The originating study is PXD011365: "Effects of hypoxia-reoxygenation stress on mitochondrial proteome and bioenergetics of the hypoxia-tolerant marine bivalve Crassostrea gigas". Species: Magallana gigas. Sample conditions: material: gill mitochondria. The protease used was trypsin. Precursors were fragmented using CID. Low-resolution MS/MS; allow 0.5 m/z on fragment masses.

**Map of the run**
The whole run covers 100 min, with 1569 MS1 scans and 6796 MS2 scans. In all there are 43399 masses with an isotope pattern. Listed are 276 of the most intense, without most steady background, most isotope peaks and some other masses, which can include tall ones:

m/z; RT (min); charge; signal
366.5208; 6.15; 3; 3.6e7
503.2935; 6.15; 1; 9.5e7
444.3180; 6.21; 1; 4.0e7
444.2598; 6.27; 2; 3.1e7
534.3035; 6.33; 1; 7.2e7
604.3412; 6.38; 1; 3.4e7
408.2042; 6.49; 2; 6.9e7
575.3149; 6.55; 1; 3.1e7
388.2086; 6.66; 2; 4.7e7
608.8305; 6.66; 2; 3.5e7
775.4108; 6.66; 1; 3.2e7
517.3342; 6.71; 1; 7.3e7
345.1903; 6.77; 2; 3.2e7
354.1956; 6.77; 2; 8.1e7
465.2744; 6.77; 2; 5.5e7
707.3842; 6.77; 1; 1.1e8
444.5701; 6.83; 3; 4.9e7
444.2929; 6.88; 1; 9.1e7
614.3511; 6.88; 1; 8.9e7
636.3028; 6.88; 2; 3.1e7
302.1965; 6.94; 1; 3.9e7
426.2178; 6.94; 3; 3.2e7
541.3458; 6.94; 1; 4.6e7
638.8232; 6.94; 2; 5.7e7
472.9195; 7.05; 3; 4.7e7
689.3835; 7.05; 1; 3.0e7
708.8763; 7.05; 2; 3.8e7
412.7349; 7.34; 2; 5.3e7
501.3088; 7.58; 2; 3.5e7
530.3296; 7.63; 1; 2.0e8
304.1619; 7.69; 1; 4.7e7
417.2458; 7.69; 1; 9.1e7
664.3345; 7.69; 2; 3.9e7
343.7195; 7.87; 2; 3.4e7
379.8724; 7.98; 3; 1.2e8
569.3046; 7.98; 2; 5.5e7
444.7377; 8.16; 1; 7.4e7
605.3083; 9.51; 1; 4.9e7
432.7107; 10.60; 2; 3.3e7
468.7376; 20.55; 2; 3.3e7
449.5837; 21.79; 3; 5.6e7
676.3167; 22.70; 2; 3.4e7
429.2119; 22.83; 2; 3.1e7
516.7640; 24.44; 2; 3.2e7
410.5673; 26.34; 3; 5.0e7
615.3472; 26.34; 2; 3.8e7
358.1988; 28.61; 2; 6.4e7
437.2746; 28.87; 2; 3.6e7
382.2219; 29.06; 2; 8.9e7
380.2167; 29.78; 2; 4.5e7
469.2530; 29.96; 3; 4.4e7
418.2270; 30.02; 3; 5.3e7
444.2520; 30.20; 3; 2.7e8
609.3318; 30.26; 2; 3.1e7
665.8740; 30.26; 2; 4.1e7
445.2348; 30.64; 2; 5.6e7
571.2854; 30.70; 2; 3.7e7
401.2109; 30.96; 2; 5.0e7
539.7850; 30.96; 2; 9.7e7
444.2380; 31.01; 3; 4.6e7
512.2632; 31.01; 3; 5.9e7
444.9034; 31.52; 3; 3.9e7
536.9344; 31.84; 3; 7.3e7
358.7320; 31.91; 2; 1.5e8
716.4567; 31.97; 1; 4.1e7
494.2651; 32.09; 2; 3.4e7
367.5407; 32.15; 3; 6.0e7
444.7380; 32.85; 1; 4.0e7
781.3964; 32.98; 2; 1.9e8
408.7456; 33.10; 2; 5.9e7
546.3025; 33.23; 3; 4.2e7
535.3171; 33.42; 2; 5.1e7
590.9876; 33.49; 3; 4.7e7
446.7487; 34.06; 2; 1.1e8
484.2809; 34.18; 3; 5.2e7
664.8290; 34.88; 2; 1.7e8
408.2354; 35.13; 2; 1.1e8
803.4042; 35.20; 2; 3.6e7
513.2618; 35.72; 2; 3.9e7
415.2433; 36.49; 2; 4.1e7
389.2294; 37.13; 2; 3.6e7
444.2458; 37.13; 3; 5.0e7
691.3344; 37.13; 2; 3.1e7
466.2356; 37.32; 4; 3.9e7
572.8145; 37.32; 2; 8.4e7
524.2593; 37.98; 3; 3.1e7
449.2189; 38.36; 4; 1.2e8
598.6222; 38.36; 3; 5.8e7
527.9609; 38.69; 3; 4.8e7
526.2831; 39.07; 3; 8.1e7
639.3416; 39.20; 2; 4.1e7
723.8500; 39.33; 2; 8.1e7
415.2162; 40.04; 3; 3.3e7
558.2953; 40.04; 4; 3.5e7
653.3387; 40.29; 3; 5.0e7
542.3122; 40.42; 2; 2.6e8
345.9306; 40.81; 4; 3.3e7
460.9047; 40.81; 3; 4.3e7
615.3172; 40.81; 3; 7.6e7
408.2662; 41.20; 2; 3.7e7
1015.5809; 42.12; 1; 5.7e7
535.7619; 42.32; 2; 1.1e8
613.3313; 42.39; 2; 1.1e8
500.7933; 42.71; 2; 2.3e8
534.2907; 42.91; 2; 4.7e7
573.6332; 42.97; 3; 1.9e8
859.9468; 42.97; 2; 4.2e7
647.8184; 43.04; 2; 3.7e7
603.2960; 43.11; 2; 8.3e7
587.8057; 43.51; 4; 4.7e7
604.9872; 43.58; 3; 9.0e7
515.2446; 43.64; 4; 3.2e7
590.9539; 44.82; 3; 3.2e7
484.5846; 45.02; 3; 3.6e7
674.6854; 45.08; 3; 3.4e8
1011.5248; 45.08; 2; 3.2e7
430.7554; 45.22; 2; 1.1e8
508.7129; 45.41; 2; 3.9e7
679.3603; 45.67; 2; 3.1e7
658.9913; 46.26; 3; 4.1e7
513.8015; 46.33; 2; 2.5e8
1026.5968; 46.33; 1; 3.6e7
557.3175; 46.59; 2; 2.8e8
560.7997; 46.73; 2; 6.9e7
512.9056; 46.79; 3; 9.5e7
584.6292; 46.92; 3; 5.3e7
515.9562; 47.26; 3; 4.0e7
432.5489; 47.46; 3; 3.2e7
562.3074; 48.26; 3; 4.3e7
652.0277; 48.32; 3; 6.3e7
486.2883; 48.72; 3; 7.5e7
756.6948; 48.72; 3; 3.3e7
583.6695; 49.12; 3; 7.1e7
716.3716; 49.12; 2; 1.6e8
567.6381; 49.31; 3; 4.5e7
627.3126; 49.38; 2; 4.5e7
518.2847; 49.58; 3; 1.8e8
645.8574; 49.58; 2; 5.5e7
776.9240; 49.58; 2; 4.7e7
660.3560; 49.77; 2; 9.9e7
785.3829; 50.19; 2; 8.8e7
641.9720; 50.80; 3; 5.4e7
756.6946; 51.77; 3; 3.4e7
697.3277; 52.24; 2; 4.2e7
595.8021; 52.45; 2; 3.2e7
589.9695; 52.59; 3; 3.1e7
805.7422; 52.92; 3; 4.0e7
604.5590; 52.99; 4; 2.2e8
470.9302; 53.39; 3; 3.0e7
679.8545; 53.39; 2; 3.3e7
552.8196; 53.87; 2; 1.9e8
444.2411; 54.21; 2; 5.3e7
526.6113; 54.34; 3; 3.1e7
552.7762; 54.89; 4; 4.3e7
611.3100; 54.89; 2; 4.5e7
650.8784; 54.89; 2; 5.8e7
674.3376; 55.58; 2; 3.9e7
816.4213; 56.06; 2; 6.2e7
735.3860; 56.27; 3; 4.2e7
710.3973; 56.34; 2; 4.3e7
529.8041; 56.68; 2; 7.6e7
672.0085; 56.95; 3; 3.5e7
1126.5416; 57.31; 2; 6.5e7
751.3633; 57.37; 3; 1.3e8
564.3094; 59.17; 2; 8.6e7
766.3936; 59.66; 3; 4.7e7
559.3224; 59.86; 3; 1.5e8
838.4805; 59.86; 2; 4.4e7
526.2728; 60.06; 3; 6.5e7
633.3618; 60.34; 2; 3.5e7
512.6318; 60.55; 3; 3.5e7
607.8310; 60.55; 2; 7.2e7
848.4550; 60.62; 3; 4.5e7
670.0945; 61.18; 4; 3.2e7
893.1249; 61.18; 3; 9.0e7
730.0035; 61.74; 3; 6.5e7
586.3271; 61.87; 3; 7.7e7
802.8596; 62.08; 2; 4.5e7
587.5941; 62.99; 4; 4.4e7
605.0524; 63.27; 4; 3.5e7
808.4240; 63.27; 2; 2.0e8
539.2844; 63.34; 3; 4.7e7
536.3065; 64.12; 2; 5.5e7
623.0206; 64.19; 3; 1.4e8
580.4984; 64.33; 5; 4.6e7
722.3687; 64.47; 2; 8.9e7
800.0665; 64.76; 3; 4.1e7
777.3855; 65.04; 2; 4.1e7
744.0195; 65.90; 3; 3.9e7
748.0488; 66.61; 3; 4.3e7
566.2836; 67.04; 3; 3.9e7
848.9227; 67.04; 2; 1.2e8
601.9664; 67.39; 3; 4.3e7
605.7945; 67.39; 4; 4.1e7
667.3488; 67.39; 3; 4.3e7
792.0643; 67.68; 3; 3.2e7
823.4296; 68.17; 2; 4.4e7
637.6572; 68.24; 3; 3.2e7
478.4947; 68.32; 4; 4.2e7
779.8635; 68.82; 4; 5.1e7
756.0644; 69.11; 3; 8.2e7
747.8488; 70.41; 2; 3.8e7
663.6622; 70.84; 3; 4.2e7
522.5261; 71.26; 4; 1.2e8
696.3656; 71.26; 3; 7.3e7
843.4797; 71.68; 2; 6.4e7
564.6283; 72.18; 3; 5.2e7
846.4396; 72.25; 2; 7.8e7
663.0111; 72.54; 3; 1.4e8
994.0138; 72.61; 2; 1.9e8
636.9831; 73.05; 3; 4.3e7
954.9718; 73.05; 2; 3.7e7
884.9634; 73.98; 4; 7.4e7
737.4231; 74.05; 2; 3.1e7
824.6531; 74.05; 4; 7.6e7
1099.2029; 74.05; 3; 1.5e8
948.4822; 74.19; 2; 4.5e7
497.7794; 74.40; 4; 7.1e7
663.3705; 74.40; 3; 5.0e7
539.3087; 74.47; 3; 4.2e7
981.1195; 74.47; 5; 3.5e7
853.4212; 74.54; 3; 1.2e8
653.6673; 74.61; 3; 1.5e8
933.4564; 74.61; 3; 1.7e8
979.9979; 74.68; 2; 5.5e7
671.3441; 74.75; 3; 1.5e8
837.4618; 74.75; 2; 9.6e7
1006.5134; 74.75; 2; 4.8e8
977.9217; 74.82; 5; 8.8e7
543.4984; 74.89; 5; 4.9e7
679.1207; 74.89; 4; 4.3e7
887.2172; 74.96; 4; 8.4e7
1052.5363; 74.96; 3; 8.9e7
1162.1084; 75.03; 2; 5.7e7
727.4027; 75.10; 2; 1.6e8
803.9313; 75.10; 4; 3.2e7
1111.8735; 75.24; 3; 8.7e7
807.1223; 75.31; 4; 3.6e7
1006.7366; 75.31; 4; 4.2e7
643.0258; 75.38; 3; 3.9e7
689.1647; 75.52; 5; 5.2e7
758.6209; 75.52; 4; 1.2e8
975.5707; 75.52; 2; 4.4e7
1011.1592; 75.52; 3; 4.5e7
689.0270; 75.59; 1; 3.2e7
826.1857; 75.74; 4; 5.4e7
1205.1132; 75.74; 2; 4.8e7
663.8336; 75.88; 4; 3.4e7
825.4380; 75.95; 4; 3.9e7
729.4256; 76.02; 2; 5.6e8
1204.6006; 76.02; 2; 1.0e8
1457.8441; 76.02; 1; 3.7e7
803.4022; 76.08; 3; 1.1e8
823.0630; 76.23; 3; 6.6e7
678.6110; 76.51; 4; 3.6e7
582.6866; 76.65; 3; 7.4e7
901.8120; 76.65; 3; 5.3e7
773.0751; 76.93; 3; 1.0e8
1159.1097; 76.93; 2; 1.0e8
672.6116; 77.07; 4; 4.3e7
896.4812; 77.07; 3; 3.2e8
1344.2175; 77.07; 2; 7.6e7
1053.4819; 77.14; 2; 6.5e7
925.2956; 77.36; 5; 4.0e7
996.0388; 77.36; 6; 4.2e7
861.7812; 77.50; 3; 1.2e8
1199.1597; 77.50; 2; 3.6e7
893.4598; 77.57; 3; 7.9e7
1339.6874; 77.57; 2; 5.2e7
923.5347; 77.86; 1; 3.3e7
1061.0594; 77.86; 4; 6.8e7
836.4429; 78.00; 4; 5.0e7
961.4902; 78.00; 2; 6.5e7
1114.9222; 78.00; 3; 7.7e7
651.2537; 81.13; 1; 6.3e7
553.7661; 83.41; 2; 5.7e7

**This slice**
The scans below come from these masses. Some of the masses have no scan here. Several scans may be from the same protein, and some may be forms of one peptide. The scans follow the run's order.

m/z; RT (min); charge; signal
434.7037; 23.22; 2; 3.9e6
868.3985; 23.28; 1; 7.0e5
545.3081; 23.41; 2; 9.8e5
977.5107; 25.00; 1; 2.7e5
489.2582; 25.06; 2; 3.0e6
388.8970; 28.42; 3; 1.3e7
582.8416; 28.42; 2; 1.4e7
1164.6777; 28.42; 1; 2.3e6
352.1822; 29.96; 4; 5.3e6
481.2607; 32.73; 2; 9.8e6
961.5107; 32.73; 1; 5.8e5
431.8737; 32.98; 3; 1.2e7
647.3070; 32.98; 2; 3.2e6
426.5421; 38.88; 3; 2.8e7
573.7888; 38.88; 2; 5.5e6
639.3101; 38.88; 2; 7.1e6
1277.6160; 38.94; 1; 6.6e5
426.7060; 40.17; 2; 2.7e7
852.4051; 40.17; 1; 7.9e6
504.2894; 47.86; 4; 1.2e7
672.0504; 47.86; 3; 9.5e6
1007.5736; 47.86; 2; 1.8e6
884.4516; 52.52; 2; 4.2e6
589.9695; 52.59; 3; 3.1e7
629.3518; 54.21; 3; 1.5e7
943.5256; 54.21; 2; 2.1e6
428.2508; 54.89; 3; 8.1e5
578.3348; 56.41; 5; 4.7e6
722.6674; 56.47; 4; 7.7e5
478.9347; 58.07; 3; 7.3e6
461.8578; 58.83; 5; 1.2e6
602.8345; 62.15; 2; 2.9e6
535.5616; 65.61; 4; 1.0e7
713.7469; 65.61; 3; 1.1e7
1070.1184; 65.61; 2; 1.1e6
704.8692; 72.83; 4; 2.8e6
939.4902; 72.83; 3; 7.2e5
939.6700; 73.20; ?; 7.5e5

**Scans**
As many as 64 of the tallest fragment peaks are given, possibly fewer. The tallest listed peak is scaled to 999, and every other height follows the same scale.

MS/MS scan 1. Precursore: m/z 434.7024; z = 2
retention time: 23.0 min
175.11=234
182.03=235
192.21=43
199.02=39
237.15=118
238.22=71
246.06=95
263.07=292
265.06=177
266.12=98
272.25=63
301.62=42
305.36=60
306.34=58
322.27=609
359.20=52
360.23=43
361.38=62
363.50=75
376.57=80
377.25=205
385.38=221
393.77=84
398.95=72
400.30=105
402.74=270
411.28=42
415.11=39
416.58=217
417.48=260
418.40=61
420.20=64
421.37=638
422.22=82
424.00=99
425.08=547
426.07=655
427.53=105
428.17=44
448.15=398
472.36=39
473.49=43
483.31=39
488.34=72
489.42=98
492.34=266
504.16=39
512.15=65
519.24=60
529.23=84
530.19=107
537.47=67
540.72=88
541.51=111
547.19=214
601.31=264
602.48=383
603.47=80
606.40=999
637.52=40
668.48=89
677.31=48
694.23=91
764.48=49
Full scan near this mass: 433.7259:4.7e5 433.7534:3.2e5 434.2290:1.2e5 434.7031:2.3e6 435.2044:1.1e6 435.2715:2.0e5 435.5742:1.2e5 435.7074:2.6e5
Matched peaks: y5 606.40; p-H2O^2 426.07; y3 421.37; y2 322.27; b4 448.15; b2 263.07; y4 492.34; y1 175.11; b5 547.19; b3 or y6^2 377.25; b5-NH3 530.19; b6 694.23; b5-H2O 529.23; y3 13C 422.22; a4 420.20; a5 519.24; b3-H2O 359.20; b6-NH3 677.31
Possible sequences: {"DM(ox)NAVFR": 0.99}
From: aldehyde dehydrogenase (NAD(+)) (CGI_10015523, K1RNB6, Magallana gigas)

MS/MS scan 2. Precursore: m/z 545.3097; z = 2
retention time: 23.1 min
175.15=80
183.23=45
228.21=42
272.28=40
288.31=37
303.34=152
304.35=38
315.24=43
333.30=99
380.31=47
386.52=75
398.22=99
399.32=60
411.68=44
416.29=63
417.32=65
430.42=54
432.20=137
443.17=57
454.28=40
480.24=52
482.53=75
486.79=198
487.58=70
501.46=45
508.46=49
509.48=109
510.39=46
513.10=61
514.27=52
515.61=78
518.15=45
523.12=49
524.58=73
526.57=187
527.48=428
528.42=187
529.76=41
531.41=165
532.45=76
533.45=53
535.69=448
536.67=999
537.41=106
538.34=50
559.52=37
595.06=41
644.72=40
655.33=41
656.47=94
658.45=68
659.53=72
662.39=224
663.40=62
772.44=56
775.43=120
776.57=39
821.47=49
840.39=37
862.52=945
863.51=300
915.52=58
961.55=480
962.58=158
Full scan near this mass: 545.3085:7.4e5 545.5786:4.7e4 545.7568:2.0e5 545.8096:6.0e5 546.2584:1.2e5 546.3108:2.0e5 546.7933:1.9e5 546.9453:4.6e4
Matched peaks: p-H2O^2 536.67; y7 862.52; y8 961.55; y7 13C 863.51; y5 662.39; y4 531.41; y8 13C 962.58; y3 432.20; y6 775.43; y1 175.15; y4 13C 532.45; b6 658.45; y5 13C 663.40; b8 915.52; b3 315.24; b2 228.21; y6 13C 776.57
Possible sequences: {"KVSLMVQER": 0.99}
From: aldehyde dehydrogenase (NAD(+)) (CGI_10015523, K1RNB6, Magallana gigas)

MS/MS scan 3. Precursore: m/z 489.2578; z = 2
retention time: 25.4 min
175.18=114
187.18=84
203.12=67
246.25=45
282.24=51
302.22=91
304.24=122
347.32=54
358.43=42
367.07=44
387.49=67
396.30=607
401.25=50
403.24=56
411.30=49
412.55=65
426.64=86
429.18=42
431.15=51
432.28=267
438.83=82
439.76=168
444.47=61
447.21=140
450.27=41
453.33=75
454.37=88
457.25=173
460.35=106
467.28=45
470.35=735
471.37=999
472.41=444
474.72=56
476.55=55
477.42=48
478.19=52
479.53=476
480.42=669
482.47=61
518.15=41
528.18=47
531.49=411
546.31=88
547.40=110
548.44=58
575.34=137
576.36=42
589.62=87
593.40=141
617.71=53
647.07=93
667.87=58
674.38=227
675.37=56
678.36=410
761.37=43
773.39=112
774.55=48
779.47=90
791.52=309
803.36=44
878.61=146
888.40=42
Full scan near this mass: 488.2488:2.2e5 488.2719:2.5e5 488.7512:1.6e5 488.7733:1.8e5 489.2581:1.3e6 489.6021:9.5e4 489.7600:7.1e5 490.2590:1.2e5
Against scan 2, this peptide measures about 112.10 Da lighter. The peaks in common include scan 2's y1, y3 and y4. Shifted by that mass: that scan's b6 to 546.31 (b5 here), b8 to 803.36 (b7 here).
Matched peaks: p-H2O^2 480.42; y6^2 396.30; y4 531.49; y5 678.36; y6 791.52; y3 432.28; b6 674.38; y7^2 439.76; y7 878.61; b4 447.21; y2 304.24; y1 175.18; y6-H2O 773.39; b5 546.31; b2 187.18; b6 13C 675.37; b3-H2O 282.24; y6-H2O 13C 774.55; b7 803.36; b4-H2O 429.18
Possible sequences: {"VSLM(ox)VQER": 0.99}
From: aldehyde dehydrogenase (NAD(+)) (CGI_10015523, K1RNB6, Magallana gigas)

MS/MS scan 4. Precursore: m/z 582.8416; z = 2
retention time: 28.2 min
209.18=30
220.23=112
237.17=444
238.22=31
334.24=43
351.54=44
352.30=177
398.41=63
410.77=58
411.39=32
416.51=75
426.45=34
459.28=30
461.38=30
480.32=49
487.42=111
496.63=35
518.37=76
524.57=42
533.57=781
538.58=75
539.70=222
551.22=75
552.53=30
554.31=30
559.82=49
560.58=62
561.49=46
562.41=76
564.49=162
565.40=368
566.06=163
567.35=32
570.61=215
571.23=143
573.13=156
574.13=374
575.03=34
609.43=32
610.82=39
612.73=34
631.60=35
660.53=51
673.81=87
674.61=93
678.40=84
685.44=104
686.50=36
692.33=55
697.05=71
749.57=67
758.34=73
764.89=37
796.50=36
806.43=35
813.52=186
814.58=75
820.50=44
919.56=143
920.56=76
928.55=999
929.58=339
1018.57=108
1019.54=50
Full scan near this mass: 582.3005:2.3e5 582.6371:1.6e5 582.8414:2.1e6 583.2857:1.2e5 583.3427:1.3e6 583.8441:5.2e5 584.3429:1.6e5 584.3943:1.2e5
Matched peaks: y9 928.55; y10^2 533.57; b2 237.17; p-H2O^2 574.13; y9 13C 929.58; y8 813.52; b3 352.30; b9 919.56; y5 487.42; b10 1018.57; y7 685.44; b6 678.40; b9 13C 920.56; y8 13C 814.58; b7 749.57; b10 13C 1019.54; b4 480.32; b3-H2O 334.24; y8-NH3 796.50; y7 13C 686.50; b8 806.43; a2 209.18
Possible sequences: {"VHDQVVAGLVK": 0.99}
From: aldehyde dehydrogenase (NAD(+)) (CGI_10015523, K1RNB6, Magallana gigas)

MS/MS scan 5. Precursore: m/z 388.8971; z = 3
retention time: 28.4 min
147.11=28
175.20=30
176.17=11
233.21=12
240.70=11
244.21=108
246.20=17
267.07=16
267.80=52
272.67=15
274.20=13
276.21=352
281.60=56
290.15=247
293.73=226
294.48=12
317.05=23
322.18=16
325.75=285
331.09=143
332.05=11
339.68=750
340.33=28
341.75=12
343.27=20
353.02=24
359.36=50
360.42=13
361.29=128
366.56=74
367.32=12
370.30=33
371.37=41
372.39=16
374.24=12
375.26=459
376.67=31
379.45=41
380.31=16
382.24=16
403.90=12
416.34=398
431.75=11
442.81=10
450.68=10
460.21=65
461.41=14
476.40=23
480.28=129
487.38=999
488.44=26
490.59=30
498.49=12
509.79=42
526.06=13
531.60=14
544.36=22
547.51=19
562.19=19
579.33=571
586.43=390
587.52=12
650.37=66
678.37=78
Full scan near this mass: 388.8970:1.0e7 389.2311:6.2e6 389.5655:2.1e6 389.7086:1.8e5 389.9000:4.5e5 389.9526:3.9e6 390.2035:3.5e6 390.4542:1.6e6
Same neutral mass as scan 4, at another charge and at about the same time. Shared peaks include scan 4's b4, b6 and y5.
Matched peaks: y5 487.38; b6^2 339.68; b5 579.33; b7^2 375.26; y4 416.34; y6 586.43; b5^2 290.15; y6^2 293.73; b6-H2O^2 or b6-NH3^2 331.09; b4 480.28; y5^2 244.21; b6 678.37; b9^2 460.21; y3 359.36; b10^2 509.79; y1 147.11; y5 13C 488.44; y3 13C 360.42; y6 13C 587.52
Possible sequences: {"VHDQVVAGLVK": 0.99}
From: aldehyde dehydrogenase (NAD(+)) (CGI_10015523, K1RNB6, Magallana gigas)

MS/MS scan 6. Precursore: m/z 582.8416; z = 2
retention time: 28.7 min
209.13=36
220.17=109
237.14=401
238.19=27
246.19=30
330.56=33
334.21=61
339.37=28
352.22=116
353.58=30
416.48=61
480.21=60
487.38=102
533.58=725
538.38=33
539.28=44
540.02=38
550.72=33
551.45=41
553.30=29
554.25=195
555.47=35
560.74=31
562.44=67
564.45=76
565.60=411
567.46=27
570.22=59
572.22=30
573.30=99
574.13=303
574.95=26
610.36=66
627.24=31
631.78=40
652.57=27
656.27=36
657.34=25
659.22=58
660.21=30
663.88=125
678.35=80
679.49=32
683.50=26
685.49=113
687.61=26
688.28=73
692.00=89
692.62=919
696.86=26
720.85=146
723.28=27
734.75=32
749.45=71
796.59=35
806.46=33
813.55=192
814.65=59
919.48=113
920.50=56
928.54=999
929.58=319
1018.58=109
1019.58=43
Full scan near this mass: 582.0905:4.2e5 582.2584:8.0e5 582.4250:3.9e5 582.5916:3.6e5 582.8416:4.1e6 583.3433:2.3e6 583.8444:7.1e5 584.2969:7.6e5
The same precursor as scan 4. Shared peaks include that scan's b8, b9, b10, y5, y7, y8, y9 and y10^2.
Matched peaks: y9 928.54; y10^2 533.58; b2 237.14; y9 13C 929.58; p-H2O^2 574.13; y8 813.55; b3 352.22; y7 685.49; b9 919.48; b2-NH3 220.17; b10 1018.58; y5 487.38; b6 678.35; b7 749.45; b3-H2O 334.21; b4 480.21; y8 13C 814.65; b9 13C 920.50; b10 13C 1019.58; a2 209.13; y8-NH3 796.59; b8 806.46; b6 13C 679.49; y2 246.19
Possible sequences: {"VHDQVVAGLVK": 0.99}
From: aldehyde dehydrogenase (NAD(+)) (CGI_10015523, K1RNB6, Magallana gigas)

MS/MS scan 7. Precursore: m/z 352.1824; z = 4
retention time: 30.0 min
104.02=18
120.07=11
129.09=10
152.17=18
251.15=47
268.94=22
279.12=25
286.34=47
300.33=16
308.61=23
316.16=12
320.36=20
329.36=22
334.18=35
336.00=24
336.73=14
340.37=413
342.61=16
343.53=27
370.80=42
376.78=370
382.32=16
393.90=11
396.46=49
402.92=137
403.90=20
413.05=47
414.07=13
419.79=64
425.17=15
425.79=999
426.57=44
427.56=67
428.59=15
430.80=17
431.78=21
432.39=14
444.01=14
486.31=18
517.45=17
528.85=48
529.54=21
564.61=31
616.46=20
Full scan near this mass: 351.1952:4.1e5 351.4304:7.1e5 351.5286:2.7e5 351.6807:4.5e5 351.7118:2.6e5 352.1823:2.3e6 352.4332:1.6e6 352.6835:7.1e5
Matched peaks: y11^3 425.79; y10^3 376.78; y9^2 528.85; a2 251.15; b2 279.12; y7^2 431.78; y5 616.46
Possible sequences: {"MFAGHVFPSERK": 0.99}
From: aldehyde dehydrogenase (NAD(+)) (CGI_10015523, K1RNB6, Magallana gigas)

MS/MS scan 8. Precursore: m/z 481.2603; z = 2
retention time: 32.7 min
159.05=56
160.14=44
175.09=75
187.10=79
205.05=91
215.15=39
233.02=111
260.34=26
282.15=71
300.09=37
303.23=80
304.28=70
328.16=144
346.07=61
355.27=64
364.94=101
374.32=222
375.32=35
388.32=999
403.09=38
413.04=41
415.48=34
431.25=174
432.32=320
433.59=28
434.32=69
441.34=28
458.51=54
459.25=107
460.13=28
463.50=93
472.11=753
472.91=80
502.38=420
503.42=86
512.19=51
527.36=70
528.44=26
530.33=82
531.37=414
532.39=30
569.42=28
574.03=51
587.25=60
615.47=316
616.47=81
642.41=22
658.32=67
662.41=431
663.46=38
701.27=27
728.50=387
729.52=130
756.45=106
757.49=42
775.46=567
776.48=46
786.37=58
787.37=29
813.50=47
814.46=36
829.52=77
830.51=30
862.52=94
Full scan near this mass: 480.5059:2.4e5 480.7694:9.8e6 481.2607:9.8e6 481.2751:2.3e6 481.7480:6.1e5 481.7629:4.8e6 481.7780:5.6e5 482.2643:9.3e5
Compared with scan 3, the neutral mass is about 16.00 Da lighter. Recurring here: that scan's b2, y1, y2, y3 and y4. Moved by the same mass, divided by the ion's charge: scan 3's b4 to 431.25, b5 to 530.33, y5 to 662.41, y6 to 775.46, y6^2 to 388.32.
Matched peaks: y6^2 388.32; p-H2O^2 472.11; y6 775.46; y5 662.41; y4 531.37; y3 432.32; b4 431.25; y7 862.52; b5 530.33; b2 187.10; y1 175.09; b3-H2O 282.15; y2 304.28; y6 13C 776.48; y5 13C 663.46; y4 13C 532.39
Possible sequences: {"VSLMVQER": 0.99}
From: aldehyde dehydrogenase (NAD(+)) (CGI_10015523, K1RNB6, Magallana gigas)

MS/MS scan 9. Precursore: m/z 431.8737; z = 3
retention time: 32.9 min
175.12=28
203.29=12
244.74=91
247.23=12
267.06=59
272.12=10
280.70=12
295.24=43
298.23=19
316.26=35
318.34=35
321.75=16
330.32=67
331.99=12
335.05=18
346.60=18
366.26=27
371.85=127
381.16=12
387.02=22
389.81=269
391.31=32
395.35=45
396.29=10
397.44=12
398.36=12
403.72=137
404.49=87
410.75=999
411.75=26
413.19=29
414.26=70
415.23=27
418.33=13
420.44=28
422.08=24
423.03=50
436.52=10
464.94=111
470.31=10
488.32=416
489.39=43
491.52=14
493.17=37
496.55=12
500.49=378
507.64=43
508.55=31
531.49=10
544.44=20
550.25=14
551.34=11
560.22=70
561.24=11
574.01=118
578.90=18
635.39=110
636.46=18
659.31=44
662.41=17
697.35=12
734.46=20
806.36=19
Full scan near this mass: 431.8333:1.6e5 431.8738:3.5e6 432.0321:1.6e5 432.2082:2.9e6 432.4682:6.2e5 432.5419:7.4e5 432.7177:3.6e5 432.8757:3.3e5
Matched peaks: y4 488.32; y9^2 500.49; b7^2 403.72; y10^2 574.01; y8^2 464.94; y5 635.39; y4^2 244.74; b6^2 330.32; b6 659.31; b2 295.24; y4 13C 489.39; y5^2 318.34; y3 391.31; y1 175.12; b3 366.26; y6 734.46; y5 13C 636.46
Possible sequences: {"M(ox)FAGHVFPSER": 0.99}
From: aldehyde dehydrogenase (NAD(+)) (CGI_10015523, K1RNB6, Magallana gigas)

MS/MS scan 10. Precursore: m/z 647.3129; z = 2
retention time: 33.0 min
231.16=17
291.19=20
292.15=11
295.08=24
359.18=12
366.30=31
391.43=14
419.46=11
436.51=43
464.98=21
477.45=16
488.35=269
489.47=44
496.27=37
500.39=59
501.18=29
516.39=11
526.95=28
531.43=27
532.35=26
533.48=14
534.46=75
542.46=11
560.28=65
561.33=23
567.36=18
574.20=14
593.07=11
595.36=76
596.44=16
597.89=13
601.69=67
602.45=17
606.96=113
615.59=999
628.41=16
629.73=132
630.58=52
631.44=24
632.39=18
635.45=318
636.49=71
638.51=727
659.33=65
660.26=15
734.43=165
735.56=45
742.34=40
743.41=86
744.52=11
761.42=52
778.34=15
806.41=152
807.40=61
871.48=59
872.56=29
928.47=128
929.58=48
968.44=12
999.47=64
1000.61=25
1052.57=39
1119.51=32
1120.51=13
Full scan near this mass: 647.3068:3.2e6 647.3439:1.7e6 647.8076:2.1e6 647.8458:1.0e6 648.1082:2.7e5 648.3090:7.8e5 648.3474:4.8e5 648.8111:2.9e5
The same neutral mass as scan 9, in a different charge state and at about the same time. Recurring here: scan 9's b2, b3, b6, y4, y5, y6, y8^2 and y9^2.
Matched peaks: p-H2O^2 638.51; y5 635.45; y4 488.35; y6 734.43; b7 806.41; y8 928.47; y5 13C 636.49; b6 659.33; b5 560.28; y9 999.47; b7 13C 807.40; y9^2 500.39; y7 871.48; y8 13C 929.58; y6 13C 735.56; y4 13C 489.47; y7^2 436.51; b10 1119.51; b3 366.30; y7 13C 872.56; y9 13C 1000.61; b2 295.08; b5 13C 561.33; y8^2 464.98; b6 13C 660.26; b10 13C 1120.51
Possible sequences: {"M(ox)FAGHVFPSER": 0.90}
From: aldehyde dehydrogenase (NAD(+)) (CGI_10015523, K1RNB6, Magallana gigas)

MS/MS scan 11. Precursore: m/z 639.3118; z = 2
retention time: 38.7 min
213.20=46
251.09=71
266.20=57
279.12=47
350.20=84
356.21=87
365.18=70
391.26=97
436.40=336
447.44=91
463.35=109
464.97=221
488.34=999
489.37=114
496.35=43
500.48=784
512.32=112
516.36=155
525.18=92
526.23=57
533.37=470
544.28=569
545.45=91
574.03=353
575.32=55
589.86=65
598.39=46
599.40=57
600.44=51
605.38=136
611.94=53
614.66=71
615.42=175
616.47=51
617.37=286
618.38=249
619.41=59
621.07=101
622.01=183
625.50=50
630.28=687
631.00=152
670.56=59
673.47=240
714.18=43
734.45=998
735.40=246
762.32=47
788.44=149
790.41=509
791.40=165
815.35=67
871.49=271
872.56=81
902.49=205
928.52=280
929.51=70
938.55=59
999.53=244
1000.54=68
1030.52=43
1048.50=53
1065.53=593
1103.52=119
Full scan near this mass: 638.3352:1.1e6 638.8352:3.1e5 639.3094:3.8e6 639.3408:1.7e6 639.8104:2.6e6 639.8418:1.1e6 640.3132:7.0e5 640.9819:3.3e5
Relative to scan 9, the neutral mass is about 15.99 Da lighter. Recurring here: scan 9's y3, y4, y6, y8^2, y9^2 and y10^2. Shifted by that mass: scan 9's b2 to 279.12, b3 to 350.20.
Matched peaks: y4 488.34; y6 734.45; y9^2 500.48; p-H2O^2 630.28; b5 544.28; b7 790.41; y10^2 574.03; y7^2 436.40; y5-H2O 617.37; y8 928.52; y7 871.49; y6 13C 735.40; y9 999.53; y8^2 464.97; b7 13C 791.40; b10 1103.52; y4 13C 489.37; y3 391.26; b5 13C 545.45; b3 350.20; y7 13C 872.56; a2 251.09; y8 13C 929.51; y9 13C 1000.54; a7 762.32; b2 279.12
Possible sequences: {"MFAGHVFPSER": 0.99}
From: aldehyde dehydrogenase (NAD(+)) (CGI_10015523, K1RNB6, Magallana gigas)

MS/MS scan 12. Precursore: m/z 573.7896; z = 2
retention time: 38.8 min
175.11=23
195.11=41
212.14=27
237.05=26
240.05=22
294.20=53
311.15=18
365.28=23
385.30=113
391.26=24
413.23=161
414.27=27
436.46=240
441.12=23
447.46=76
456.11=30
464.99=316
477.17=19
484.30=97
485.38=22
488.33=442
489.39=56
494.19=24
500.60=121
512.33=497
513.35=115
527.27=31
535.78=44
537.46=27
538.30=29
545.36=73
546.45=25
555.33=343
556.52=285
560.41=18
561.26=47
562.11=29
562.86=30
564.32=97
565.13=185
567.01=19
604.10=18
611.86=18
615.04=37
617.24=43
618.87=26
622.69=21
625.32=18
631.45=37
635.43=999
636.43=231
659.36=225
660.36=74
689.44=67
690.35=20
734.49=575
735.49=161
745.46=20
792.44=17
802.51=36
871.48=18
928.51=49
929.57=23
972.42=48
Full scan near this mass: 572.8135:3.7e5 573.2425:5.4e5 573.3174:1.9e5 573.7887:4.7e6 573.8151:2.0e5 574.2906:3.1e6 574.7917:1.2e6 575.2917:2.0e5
Relative to scan 11, the neutral mass is about 131.04 Da lighter. The two peak together, so the shorter may have broken off the longer in the ion source. Recurring here: scan 11's y3, y4, y6, y7^2, y8, y8^2 and y9^2. Shifted by that mass: that scan's b5 to 413.23 (b4 here), b7 to 659.36 (b6 here), b10 to 972.42 (b9 here).
Matched peaks: y5 635.43; y6 734.49; b5 512.33; y4 488.33; y8^2 464.99; y7^2 436.46; y5 13C 636.43; b6 659.36; p-H2O^2 565.13; y6 13C 735.49; b4 413.23; y9^2 500.60; b5 13C 513.35; a4 385.30; a5 484.30; b6 13C 660.36; y4 13C 489.39; y8 928.51; b9 972.42; b4 13C 414.27; y3 391.26; y1 175.11; y8 13C 929.57
Possible sequences: {"FAGHVFPSER": 0.99}
From: aldehyde dehydrogenase (NAD(+)) (CGI_10015523, K1RNB6, Magallana gigas)

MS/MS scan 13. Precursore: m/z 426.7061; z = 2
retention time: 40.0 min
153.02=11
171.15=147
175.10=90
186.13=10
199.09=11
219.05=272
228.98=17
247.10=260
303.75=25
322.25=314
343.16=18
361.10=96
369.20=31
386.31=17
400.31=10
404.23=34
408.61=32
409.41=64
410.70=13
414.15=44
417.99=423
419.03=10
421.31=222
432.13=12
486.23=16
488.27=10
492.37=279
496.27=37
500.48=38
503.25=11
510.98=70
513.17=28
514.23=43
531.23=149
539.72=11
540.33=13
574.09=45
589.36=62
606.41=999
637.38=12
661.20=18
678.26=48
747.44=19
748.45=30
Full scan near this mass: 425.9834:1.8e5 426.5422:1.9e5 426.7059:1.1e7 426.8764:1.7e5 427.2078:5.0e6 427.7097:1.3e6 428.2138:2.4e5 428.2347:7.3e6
Relative to scan 1, this peptide measures about 15.99 Da lighter. The peaks in common include that scan's y1, y2, y3, y4 and y5. Moved by the same mass: that scan's b2 to 247.10, b5 to 531.23, b6 to 678.26.
Matched peaks: y5 606.41; p-H2O^2 417.99; y2 322.25; y4 492.37; a2 219.05; b2 247.10; y3 421.31; b5 531.23; b3 361.10; y1 175.10; y5-NH3 589.36; b6 678.26; b4-H2O 414.15; b5-NH3 514.23; y6^2 369.20; b5-H2O 513.17; y5^2 303.75
Possible sequences: {"DMNAVFR": 0.99}
From: aldehyde dehydrogenase (NAD(+)) (CGI_10015523, K1RNB6, Magallana gigas)

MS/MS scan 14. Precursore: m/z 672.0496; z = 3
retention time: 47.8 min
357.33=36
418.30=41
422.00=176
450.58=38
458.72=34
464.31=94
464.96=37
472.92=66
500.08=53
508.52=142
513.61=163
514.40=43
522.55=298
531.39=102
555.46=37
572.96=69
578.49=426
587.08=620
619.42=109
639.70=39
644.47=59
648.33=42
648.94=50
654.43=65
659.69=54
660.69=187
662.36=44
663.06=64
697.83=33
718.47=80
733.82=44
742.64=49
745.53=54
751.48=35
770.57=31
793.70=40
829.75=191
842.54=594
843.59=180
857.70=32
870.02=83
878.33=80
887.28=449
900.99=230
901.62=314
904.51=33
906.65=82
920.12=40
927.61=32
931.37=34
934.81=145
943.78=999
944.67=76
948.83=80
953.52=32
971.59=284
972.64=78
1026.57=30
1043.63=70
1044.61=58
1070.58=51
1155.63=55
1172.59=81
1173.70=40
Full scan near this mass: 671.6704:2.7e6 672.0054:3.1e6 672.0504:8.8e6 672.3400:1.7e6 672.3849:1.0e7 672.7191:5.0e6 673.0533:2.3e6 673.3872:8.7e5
Matched peaks: y17^2 943.78; b10^2 587.08; y8 842.54; y16^2 887.28; b9^2 522.55; y9 971.59; y15^2 829.75; y8 13C 843.59; y8^2 422.00; b17^2 or y17-H2O^2 934.81; y5 531.39; b10 1172.59; b16^2 or y16-H2O^2 878.33; y9 13C 972.64; b9 1043.63; y6 644.47; b9 13C 1044.61; b10-NH3 1155.63; y7 745.53; y10 1070.58; y4 418.30; b10 13C 1173.70; b3 357.33; y14^2 751.48; b9-NH3 1026.57
Possible sequences: {"KIDRPGNYVEPTIITGLK": 0.99}
From: aldehyde dehydrogenase (NAD(+)) (CGI_10015523, K1RNB6, Magallana gigas)

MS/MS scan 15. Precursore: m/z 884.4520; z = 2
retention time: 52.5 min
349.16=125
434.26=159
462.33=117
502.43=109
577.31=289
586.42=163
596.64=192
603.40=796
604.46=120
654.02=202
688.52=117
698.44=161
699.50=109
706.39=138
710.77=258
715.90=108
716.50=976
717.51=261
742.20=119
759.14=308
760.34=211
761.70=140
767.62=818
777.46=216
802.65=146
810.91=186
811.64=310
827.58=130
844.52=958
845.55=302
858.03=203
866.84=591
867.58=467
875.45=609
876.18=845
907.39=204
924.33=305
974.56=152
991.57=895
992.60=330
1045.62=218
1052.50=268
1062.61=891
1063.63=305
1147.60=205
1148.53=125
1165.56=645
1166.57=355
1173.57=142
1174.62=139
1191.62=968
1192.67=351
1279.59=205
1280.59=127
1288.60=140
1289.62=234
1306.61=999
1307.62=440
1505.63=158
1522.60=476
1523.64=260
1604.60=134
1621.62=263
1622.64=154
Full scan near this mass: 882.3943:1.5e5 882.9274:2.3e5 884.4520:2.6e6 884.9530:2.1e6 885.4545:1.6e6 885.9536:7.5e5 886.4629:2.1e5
Matched peaks: y11 1306.61; y6 716.50; y10 1191.62; y7 844.52; y8 991.57; y9 1062.61; y13^2 767.62; y5 603.40; b10 1165.56; p-H2O^2 875.45; b13 1522.60; y11 13C 1307.62; b10 13C 1166.57; y10 13C 1192.67; y8 13C 992.60; y9 13C 1063.63; b8 924.33; y7 13C 845.55; b5 577.31; b9 1052.50; y6 13C 717.51; b13 13C 1523.64; y11-NH3 1289.62; y9-NH3 1045.62; b7 777.46; b11 1279.59; b10-H2O 1147.60; b8-NH3 907.39; y11^2 654.02; y14^2 810.91; y6-H2O 698.44; a4 434.26; b13-NH3 1505.63; y8-NH3 974.56; y10-H2O 1173.57; y11-H2O 1288.60; b6 706.39; b11 13C 1280.59; b3 349.16; y5 13C 604.46; b4 462.33
Possible sequences: {"FSNIDEAFKINNEVK": 0.99}
From: aldehyde dehydrogenase (NAD(+)) (CGI_10015523, K1RNB6, Magallana gigas)

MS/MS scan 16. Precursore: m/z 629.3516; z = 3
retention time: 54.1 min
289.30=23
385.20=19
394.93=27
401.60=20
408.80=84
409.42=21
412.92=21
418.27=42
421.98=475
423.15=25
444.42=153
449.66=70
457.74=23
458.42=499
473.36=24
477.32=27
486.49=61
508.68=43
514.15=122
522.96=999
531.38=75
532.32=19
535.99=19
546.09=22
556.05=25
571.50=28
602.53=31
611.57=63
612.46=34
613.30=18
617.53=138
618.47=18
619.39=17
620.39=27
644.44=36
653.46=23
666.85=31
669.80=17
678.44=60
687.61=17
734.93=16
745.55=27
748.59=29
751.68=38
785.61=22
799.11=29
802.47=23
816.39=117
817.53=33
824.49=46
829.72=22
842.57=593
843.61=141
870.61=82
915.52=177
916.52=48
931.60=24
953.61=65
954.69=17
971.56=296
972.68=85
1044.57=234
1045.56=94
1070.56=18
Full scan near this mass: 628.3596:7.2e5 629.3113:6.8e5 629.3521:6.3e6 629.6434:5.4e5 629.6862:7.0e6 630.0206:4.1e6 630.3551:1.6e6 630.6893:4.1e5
Relative to scan 14, this peptide measures about 128.09 Da lighter. Shared peaks include scan 14's y5, y6, y7, y8, y8^2, y9, y14^2 and y15^2. Shifted by that mass, divided by the ion's charge: scan 14's b9 to 915.52 (b8 here), b9^2 to 458.42 (b8^2 here), b10 to 1044.57 (b9 here), b10^2 to 522.96 (b9^2 here).
Matched peaks: b9^2 522.96; y8 842.57; b8^2 458.42; y8^2 421.98; y9 971.56; b9 1044.57; b8 915.52; y8 13C 843.61; y11^2 617.53; b9-H2O^2 or b9-NH3^2 514.15; b7 816.39; b9 13C 1045.56; y9 13C 972.68; b7^2 408.80; b16^2 870.61; y5 531.38; y9-H2O 953.61; y9^2 486.49; b12^2 678.44; b8 13C 916.52; y4 418.27; y14^2 751.68; y6 644.44; b7 13C 817.53; b10^2 571.50; y7 745.55; b6 653.46; b14^2 785.61; y15^2 829.72; y5 13C 532.32; b3 385.20; y9-H2O 13C 954.69
Possible sequences: {"IDRPGNYVEPTIITGLK": 0.99}
From: aldehyde dehydrogenase (NAD(+)) (CGI_10015523, K1RNB6, Magallana gigas)

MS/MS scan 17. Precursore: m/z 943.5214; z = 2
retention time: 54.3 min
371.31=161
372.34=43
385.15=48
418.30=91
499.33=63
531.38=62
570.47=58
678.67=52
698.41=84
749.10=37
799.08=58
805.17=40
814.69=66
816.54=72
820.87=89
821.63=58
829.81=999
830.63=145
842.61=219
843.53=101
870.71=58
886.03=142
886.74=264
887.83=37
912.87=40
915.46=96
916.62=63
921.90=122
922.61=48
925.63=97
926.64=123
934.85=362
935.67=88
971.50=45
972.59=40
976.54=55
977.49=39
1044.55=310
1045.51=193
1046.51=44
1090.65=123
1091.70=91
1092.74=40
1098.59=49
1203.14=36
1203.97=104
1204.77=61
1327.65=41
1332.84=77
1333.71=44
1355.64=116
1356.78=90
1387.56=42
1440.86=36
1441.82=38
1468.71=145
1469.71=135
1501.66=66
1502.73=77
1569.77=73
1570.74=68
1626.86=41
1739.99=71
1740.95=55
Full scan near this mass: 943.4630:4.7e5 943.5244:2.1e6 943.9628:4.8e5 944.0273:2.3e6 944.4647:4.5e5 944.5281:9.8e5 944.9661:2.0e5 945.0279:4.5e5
Same neutral mass as scan 16, in a different charge state and at about the same time. The peaks in common include that scan's b7, b8, b9, y4, y5, y8, y9 and y15^2.
Matched peaks: y15^2 829.81; p-H2O^2 934.85; b9 1044.55; y8 842.61; b9 13C 1045.51; b13 1468.71; b13 13C 1469.71; b12 1355.64; y8 13C 843.53; b8 915.46; y4 418.30; b12 13C 1356.78; b14 1569.77; b7 816.54; b16 1739.99; b14 13C 1570.74; b8 13C 916.62; y5 531.38; b16 13C 1740.95; b3 385.15; y9 971.50; b15 1626.86; a12 1327.65; a13 1440.86
Possible sequences: {"IDRPGNYVEPTIITGLK": 0.99}
From: aldehyde dehydrogenase (NAD(+)) (CGI_10015523, K1RNB6, Magallana gigas)

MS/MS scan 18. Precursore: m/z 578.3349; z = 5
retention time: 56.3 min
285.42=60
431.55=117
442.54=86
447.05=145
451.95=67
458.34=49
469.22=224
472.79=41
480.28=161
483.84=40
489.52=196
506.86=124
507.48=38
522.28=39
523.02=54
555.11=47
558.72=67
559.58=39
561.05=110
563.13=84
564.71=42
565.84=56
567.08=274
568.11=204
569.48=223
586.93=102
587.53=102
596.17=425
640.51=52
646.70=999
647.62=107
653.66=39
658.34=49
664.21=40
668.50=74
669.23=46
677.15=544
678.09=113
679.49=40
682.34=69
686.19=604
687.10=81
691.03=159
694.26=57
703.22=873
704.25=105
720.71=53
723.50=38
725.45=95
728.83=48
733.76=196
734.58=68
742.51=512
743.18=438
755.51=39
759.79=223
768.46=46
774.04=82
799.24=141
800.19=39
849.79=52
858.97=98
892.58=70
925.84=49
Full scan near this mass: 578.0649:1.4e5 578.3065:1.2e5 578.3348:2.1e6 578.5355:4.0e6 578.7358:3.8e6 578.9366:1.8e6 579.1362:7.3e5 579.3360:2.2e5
Matched peaks: y12^2 646.70; y13^2 or y19^3 703.22; b12^2 686.19; b13^2 742.51; y11^2 596.17; y13^3 469.22; y5 569.48; y14^2 759.79; y8^2 447.05; b14^2 799.24; y14^3 506.86; b10^2 586.93; y16^2 858.97; b21^3 774.04; y8 892.58; y6 640.51; y7 755.51
Possible sequences: {"KIDRPGNYVEPTIITGLKHDAPIVLK": 0.90}
From: aldehyde dehydrogenase (NAD(+)) (CGI_10015523, K1RNB6, Magallana gigas)

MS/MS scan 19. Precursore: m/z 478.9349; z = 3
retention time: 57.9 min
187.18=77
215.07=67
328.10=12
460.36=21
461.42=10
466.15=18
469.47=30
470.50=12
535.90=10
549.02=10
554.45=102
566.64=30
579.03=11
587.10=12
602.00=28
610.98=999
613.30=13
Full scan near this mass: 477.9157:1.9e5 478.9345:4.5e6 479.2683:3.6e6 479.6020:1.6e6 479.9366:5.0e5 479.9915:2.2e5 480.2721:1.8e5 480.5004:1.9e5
Matched peaks: y11^2 610.98; y10^2 554.45; b2 215.07; b9-H2O^2 469.47; y11-H2O^2 602.00
Possible sequences: {"TLLGKLESLEM(ox)GK": 0.90}
From: aldehyde dehydrogenase (NAD(+)) (CGI_10015523, K1RNB6, Magallana gigas)

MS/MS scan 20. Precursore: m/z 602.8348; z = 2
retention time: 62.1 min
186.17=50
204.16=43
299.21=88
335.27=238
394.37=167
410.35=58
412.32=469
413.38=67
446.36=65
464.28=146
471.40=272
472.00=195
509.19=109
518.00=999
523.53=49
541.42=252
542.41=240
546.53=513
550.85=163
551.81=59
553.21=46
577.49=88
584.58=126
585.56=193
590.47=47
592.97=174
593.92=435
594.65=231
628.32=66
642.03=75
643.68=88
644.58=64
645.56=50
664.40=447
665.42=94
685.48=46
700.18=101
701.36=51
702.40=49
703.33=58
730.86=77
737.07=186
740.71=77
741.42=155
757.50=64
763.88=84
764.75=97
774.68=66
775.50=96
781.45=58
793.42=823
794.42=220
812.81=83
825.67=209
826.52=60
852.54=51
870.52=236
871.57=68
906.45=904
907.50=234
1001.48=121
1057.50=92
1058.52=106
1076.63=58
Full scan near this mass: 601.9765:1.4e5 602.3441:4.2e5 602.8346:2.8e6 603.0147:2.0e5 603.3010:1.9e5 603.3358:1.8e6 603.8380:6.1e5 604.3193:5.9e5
Matched peaks: y9^2 518.00; y8 906.45; y7 793.42; y10^2 546.53; b4 412.32; y6 664.40; p-H2O^2 593.92; b5 541.42; y3 335.27; b8 870.52; y8 13C 907.50; y7 13C 794.42; b4-H2O 394.37; b7 741.42; y4 464.28; b9 1001.48; b10 1058.52; y7-H2O 775.50; y6 13C 665.42; b3 299.21; y5 577.49; b8 13C 871.57; b4 13C 413.38; b6 628.32; y4-H2O 446.36; b8-H2O 852.54; y2-H2O 186.17; y2 204.16
Possible sequences: {"LGKLESLEMGK": 0.99}
From: aldehyde dehydrogenase (NAD(+)) (CGI_10015523, K1RNB6, Magallana gigas)

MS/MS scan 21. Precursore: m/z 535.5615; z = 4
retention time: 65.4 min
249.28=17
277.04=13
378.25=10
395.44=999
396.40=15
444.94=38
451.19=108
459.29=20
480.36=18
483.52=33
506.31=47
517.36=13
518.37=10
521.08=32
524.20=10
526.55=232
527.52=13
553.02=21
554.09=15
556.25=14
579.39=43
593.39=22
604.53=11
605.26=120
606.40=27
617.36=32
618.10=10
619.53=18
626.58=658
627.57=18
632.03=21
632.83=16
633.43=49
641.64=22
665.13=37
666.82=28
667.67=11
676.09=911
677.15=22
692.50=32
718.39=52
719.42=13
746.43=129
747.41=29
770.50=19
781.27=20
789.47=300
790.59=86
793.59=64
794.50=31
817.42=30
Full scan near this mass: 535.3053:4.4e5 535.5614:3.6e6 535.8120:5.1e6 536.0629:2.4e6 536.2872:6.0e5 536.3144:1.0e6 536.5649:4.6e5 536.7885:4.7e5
Matched peaks: y7^2 395.44; b12^2 676.09; b11^2 626.58; y7 789.47; b7 746.43; b12^3 451.19; y7 13C 790.59; a5 506.31; y5 579.39; y6 692.50; b11-H2O^2 617.36; b7 13C 747.41; b10^2 553.02
Possible sequences: {"HDAPIVLKETFVPIVYAVK": 0.99}
From: aldehyde dehydrogenase (NAD(+)) (CGI_10015523, K1RNB6, Magallana gigas)

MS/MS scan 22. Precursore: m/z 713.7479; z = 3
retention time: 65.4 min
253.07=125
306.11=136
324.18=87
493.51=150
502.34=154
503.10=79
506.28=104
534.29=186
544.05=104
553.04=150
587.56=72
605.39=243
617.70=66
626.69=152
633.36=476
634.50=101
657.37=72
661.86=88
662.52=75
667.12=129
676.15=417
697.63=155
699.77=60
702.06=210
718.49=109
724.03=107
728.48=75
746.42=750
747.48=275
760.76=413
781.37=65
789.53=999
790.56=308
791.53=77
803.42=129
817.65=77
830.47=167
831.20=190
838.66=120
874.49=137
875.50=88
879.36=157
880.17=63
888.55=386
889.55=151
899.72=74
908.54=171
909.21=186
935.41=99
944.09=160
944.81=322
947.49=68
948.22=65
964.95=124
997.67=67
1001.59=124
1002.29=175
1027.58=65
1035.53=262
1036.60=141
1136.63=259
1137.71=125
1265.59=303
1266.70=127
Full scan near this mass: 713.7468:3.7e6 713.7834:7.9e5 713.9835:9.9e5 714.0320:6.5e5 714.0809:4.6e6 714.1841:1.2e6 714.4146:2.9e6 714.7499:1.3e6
The same neutral mass as scan 21, at another charge and at about the same time. Shared peaks include that scan's b7, b10^2, b12^2 and y7.
Matched peaks: y7 789.53; b7 746.42; b6 or y11^2 633.36; b12^2 676.15; y8 888.55; y7 13C 790.56; y11 1265.59; b7 13C 747.48; y9 1035.53; y10 1136.63; a6 605.39; b5 534.29; y16^2 908.54; b15^2 830.47; y17^2 944.09; y12^2 697.63; b9^2 502.34; y8 13C 889.55; b10^2 553.04; b9-H2O^2 493.51; y9 13C 1036.60; b8 874.49; b3-H2O 306.11; y14^2 803.42; y11 13C 1266.70; y10 13C 1137.71; b2 253.07; y18^2 1001.59; a5 506.28; b10-H2O^2 544.05; b8 13C 875.50; b3 324.18; b7-H2O 728.48; y16-H2O^2 899.72; b17^2 947.49
Possible sequences: {"HDAPIVLKETFVPIVYAVK": 0.99}
From: aldehyde dehydrogenase (NAD(+)) (CGI_10015523, K1RNB6, Magallana gigas)

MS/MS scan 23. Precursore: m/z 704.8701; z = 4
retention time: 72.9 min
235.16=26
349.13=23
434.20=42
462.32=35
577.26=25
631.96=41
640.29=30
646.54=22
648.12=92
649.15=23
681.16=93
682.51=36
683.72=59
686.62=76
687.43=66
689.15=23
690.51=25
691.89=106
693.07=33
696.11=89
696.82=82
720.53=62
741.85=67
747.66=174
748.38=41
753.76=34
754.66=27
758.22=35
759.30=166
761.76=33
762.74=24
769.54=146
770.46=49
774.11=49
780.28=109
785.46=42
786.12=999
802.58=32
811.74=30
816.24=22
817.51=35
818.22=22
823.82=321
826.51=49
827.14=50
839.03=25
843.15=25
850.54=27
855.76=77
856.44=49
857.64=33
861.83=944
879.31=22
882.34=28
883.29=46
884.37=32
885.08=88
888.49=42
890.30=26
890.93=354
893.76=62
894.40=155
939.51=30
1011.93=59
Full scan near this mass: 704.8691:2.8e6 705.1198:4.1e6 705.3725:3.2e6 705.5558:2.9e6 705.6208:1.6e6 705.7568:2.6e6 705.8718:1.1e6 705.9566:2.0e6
Matched peaks: y21^3 786.12; y23^3 861.83; b24^3 or y24^3 890.93; y22^3 823.82; y20^3 747.66; b7-H2O 759.30; y7 or y14^2 769.54; y18^3 681.16; y12^2 648.12; y15^2 826.51; y6 682.51; b4 462.32; b2 235.16; b3 349.13
Possible sequences: {"FSNIDEAFKINNEVKQGLSSSLFTK": 0.99}
From: aldehyde dehydrogenase (NAD(+)) (CGI_10015523, K1RNB6, Magallana gigas)

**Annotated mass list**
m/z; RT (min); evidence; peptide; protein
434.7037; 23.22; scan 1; DM(ox)NAVFR; aldehyde dehydrogenase (NAD(+)) (K1RNB6)
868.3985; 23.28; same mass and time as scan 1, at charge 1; DM(ox)NAVFR; aldehyde dehydrogenase (NAD(+)) (K1RNB6)
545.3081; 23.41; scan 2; KVSLMVQER; aldehyde dehydrogenase (NAD(+)) (K1RNB6)
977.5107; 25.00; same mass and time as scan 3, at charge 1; VSLM(ox)VQER; aldehyde dehydrogenase (NAD(+)) (K1RNB6)
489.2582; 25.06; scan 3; VSLM(ox)VQER; aldehyde dehydrogenase (NAD(+)) (K1RNB6)
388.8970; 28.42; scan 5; VHDQVVAGLVK; aldehyde dehydrogenase (NAD(+)) (K1RNB6)
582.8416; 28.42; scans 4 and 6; VHDQVVAGLVK; aldehyde dehydrogenase (NAD(+)) (K1RNB6)
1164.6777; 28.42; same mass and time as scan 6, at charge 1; VHDQVVAGLVK; aldehyde dehydrogenase (NAD(+)) (K1RNB6)
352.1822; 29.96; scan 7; MFAGHVFPSERK; aldehyde dehydrogenase (NAD(+)) (K1RNB6)
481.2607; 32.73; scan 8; VSLMVQER; aldehyde dehydrogenase (NAD(+)) (K1RNB6)
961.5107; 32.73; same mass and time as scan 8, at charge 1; VSLMVQER; aldehyde dehydrogenase (NAD(+)) (K1RNB6)
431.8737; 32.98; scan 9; M(ox)FAGHVFPSER; aldehyde dehydrogenase (NAD(+)) (K1RNB6)
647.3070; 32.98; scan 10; M(ox)FAGHVFPSER; aldehyde dehydrogenase (NAD(+)) (K1RNB6)
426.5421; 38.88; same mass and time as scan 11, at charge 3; MFAGHVFPSER; aldehyde dehydrogenase (NAD(+)) (K1RNB6)
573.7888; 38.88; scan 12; FAGHVFPSER; aldehyde dehydrogenase (NAD(+)) (K1RNB6)
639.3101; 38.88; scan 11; MFAGHVFPSER; aldehyde dehydrogenase (NAD(+)) (K1RNB6)
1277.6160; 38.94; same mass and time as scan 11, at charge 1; MFAGHVFPSER; aldehyde dehydrogenase (NAD(+)) (K1RNB6)
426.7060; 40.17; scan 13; DMNAVFR; aldehyde dehydrogenase (NAD(+)) (K1RNB6)
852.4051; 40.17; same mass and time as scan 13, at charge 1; DMNAVFR; aldehyde dehydrogenase (NAD(+)) (K1RNB6)
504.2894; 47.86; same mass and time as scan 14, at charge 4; KIDRPGNYVEPTIITGLK; aldehyde dehydrogenase (NAD(+)) (K1RNB6)
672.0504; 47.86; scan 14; KIDRPGNYVEPTIITGLK; aldehyde dehydrogenase (NAD(+)) (K1RNB6)
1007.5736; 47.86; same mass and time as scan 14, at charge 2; KIDRPGNYVEPTIITGLK; aldehyde dehydrogenase (NAD(+)) (K1RNB6)
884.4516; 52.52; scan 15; FSNIDEAFKINNEVK; aldehyde dehydrogenase (NAD(+)) (K1RNB6)
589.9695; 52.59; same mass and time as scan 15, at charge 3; FSNIDEAFKINNEVK; aldehyde dehydrogenase (NAD(+)) (K1RNB6)
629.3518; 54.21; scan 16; IDRPGNYVEPTIITGLK; aldehyde dehydrogenase (NAD(+)) (K1RNB6)
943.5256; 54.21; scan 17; IDRPGNYVEPTIITGLK; aldehyde dehydrogenase (NAD(+)) (K1RNB6)
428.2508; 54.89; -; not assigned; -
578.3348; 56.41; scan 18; KIDRPGNYVEPTIITGLKHDAPIVLK; aldehyde dehydrogenase (NAD(+)) (K1RNB6)
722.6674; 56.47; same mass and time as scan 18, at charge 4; KIDRPGNYVEPTIITGLKHDAPIVLK; aldehyde dehydrogenase (NAD(+)) (K1RNB6)
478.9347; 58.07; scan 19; TLLGKLESLEM(ox)GK; aldehyde dehydrogenase (NAD(+)) (K1RNB6)
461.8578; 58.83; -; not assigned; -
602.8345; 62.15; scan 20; LGKLESLEMGK; aldehyde dehydrogenase (NAD(+)) (K1RNB6)
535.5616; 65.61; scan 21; HDAPIVLKETFVPIVYAVK; aldehyde dehydrogenase (NAD(+)) (K1RNB6)
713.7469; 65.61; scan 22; HDAPIVLKETFVPIVYAVK; aldehyde dehydrogenase (NAD(+)) (K1RNB6)
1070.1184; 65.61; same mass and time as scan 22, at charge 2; HDAPIVLKETFVPIVYAVK; aldehyde dehydrogenase (NAD(+)) (K1RNB6)
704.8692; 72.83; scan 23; FSNIDEAFKINNEVKQGLSSSLFTK; aldehyde dehydrogenase (NAD(+)) (K1RNB6)
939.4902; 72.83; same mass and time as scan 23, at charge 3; FSNIDEAFKINNEVKQGLSSSLFTK; aldehyde dehydrogenase (NAD(+)) (K1RNB6)
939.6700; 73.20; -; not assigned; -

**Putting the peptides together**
- Scans 1, 2, 3, 4, 5, 6, 7, 8, 9, 10, 11, 12, 13, 14, 15, 16, 17, 18, 19, 20, 21, 22 and 23: 15 peptides of aldehyde dehydrogenase (NAD(+)) (CGI_10015523, K1RNB6, Magallana gigas). These scans cover residues 98-110, 135-146, 253-261, 314-324 and 373-441 of its 511 residues.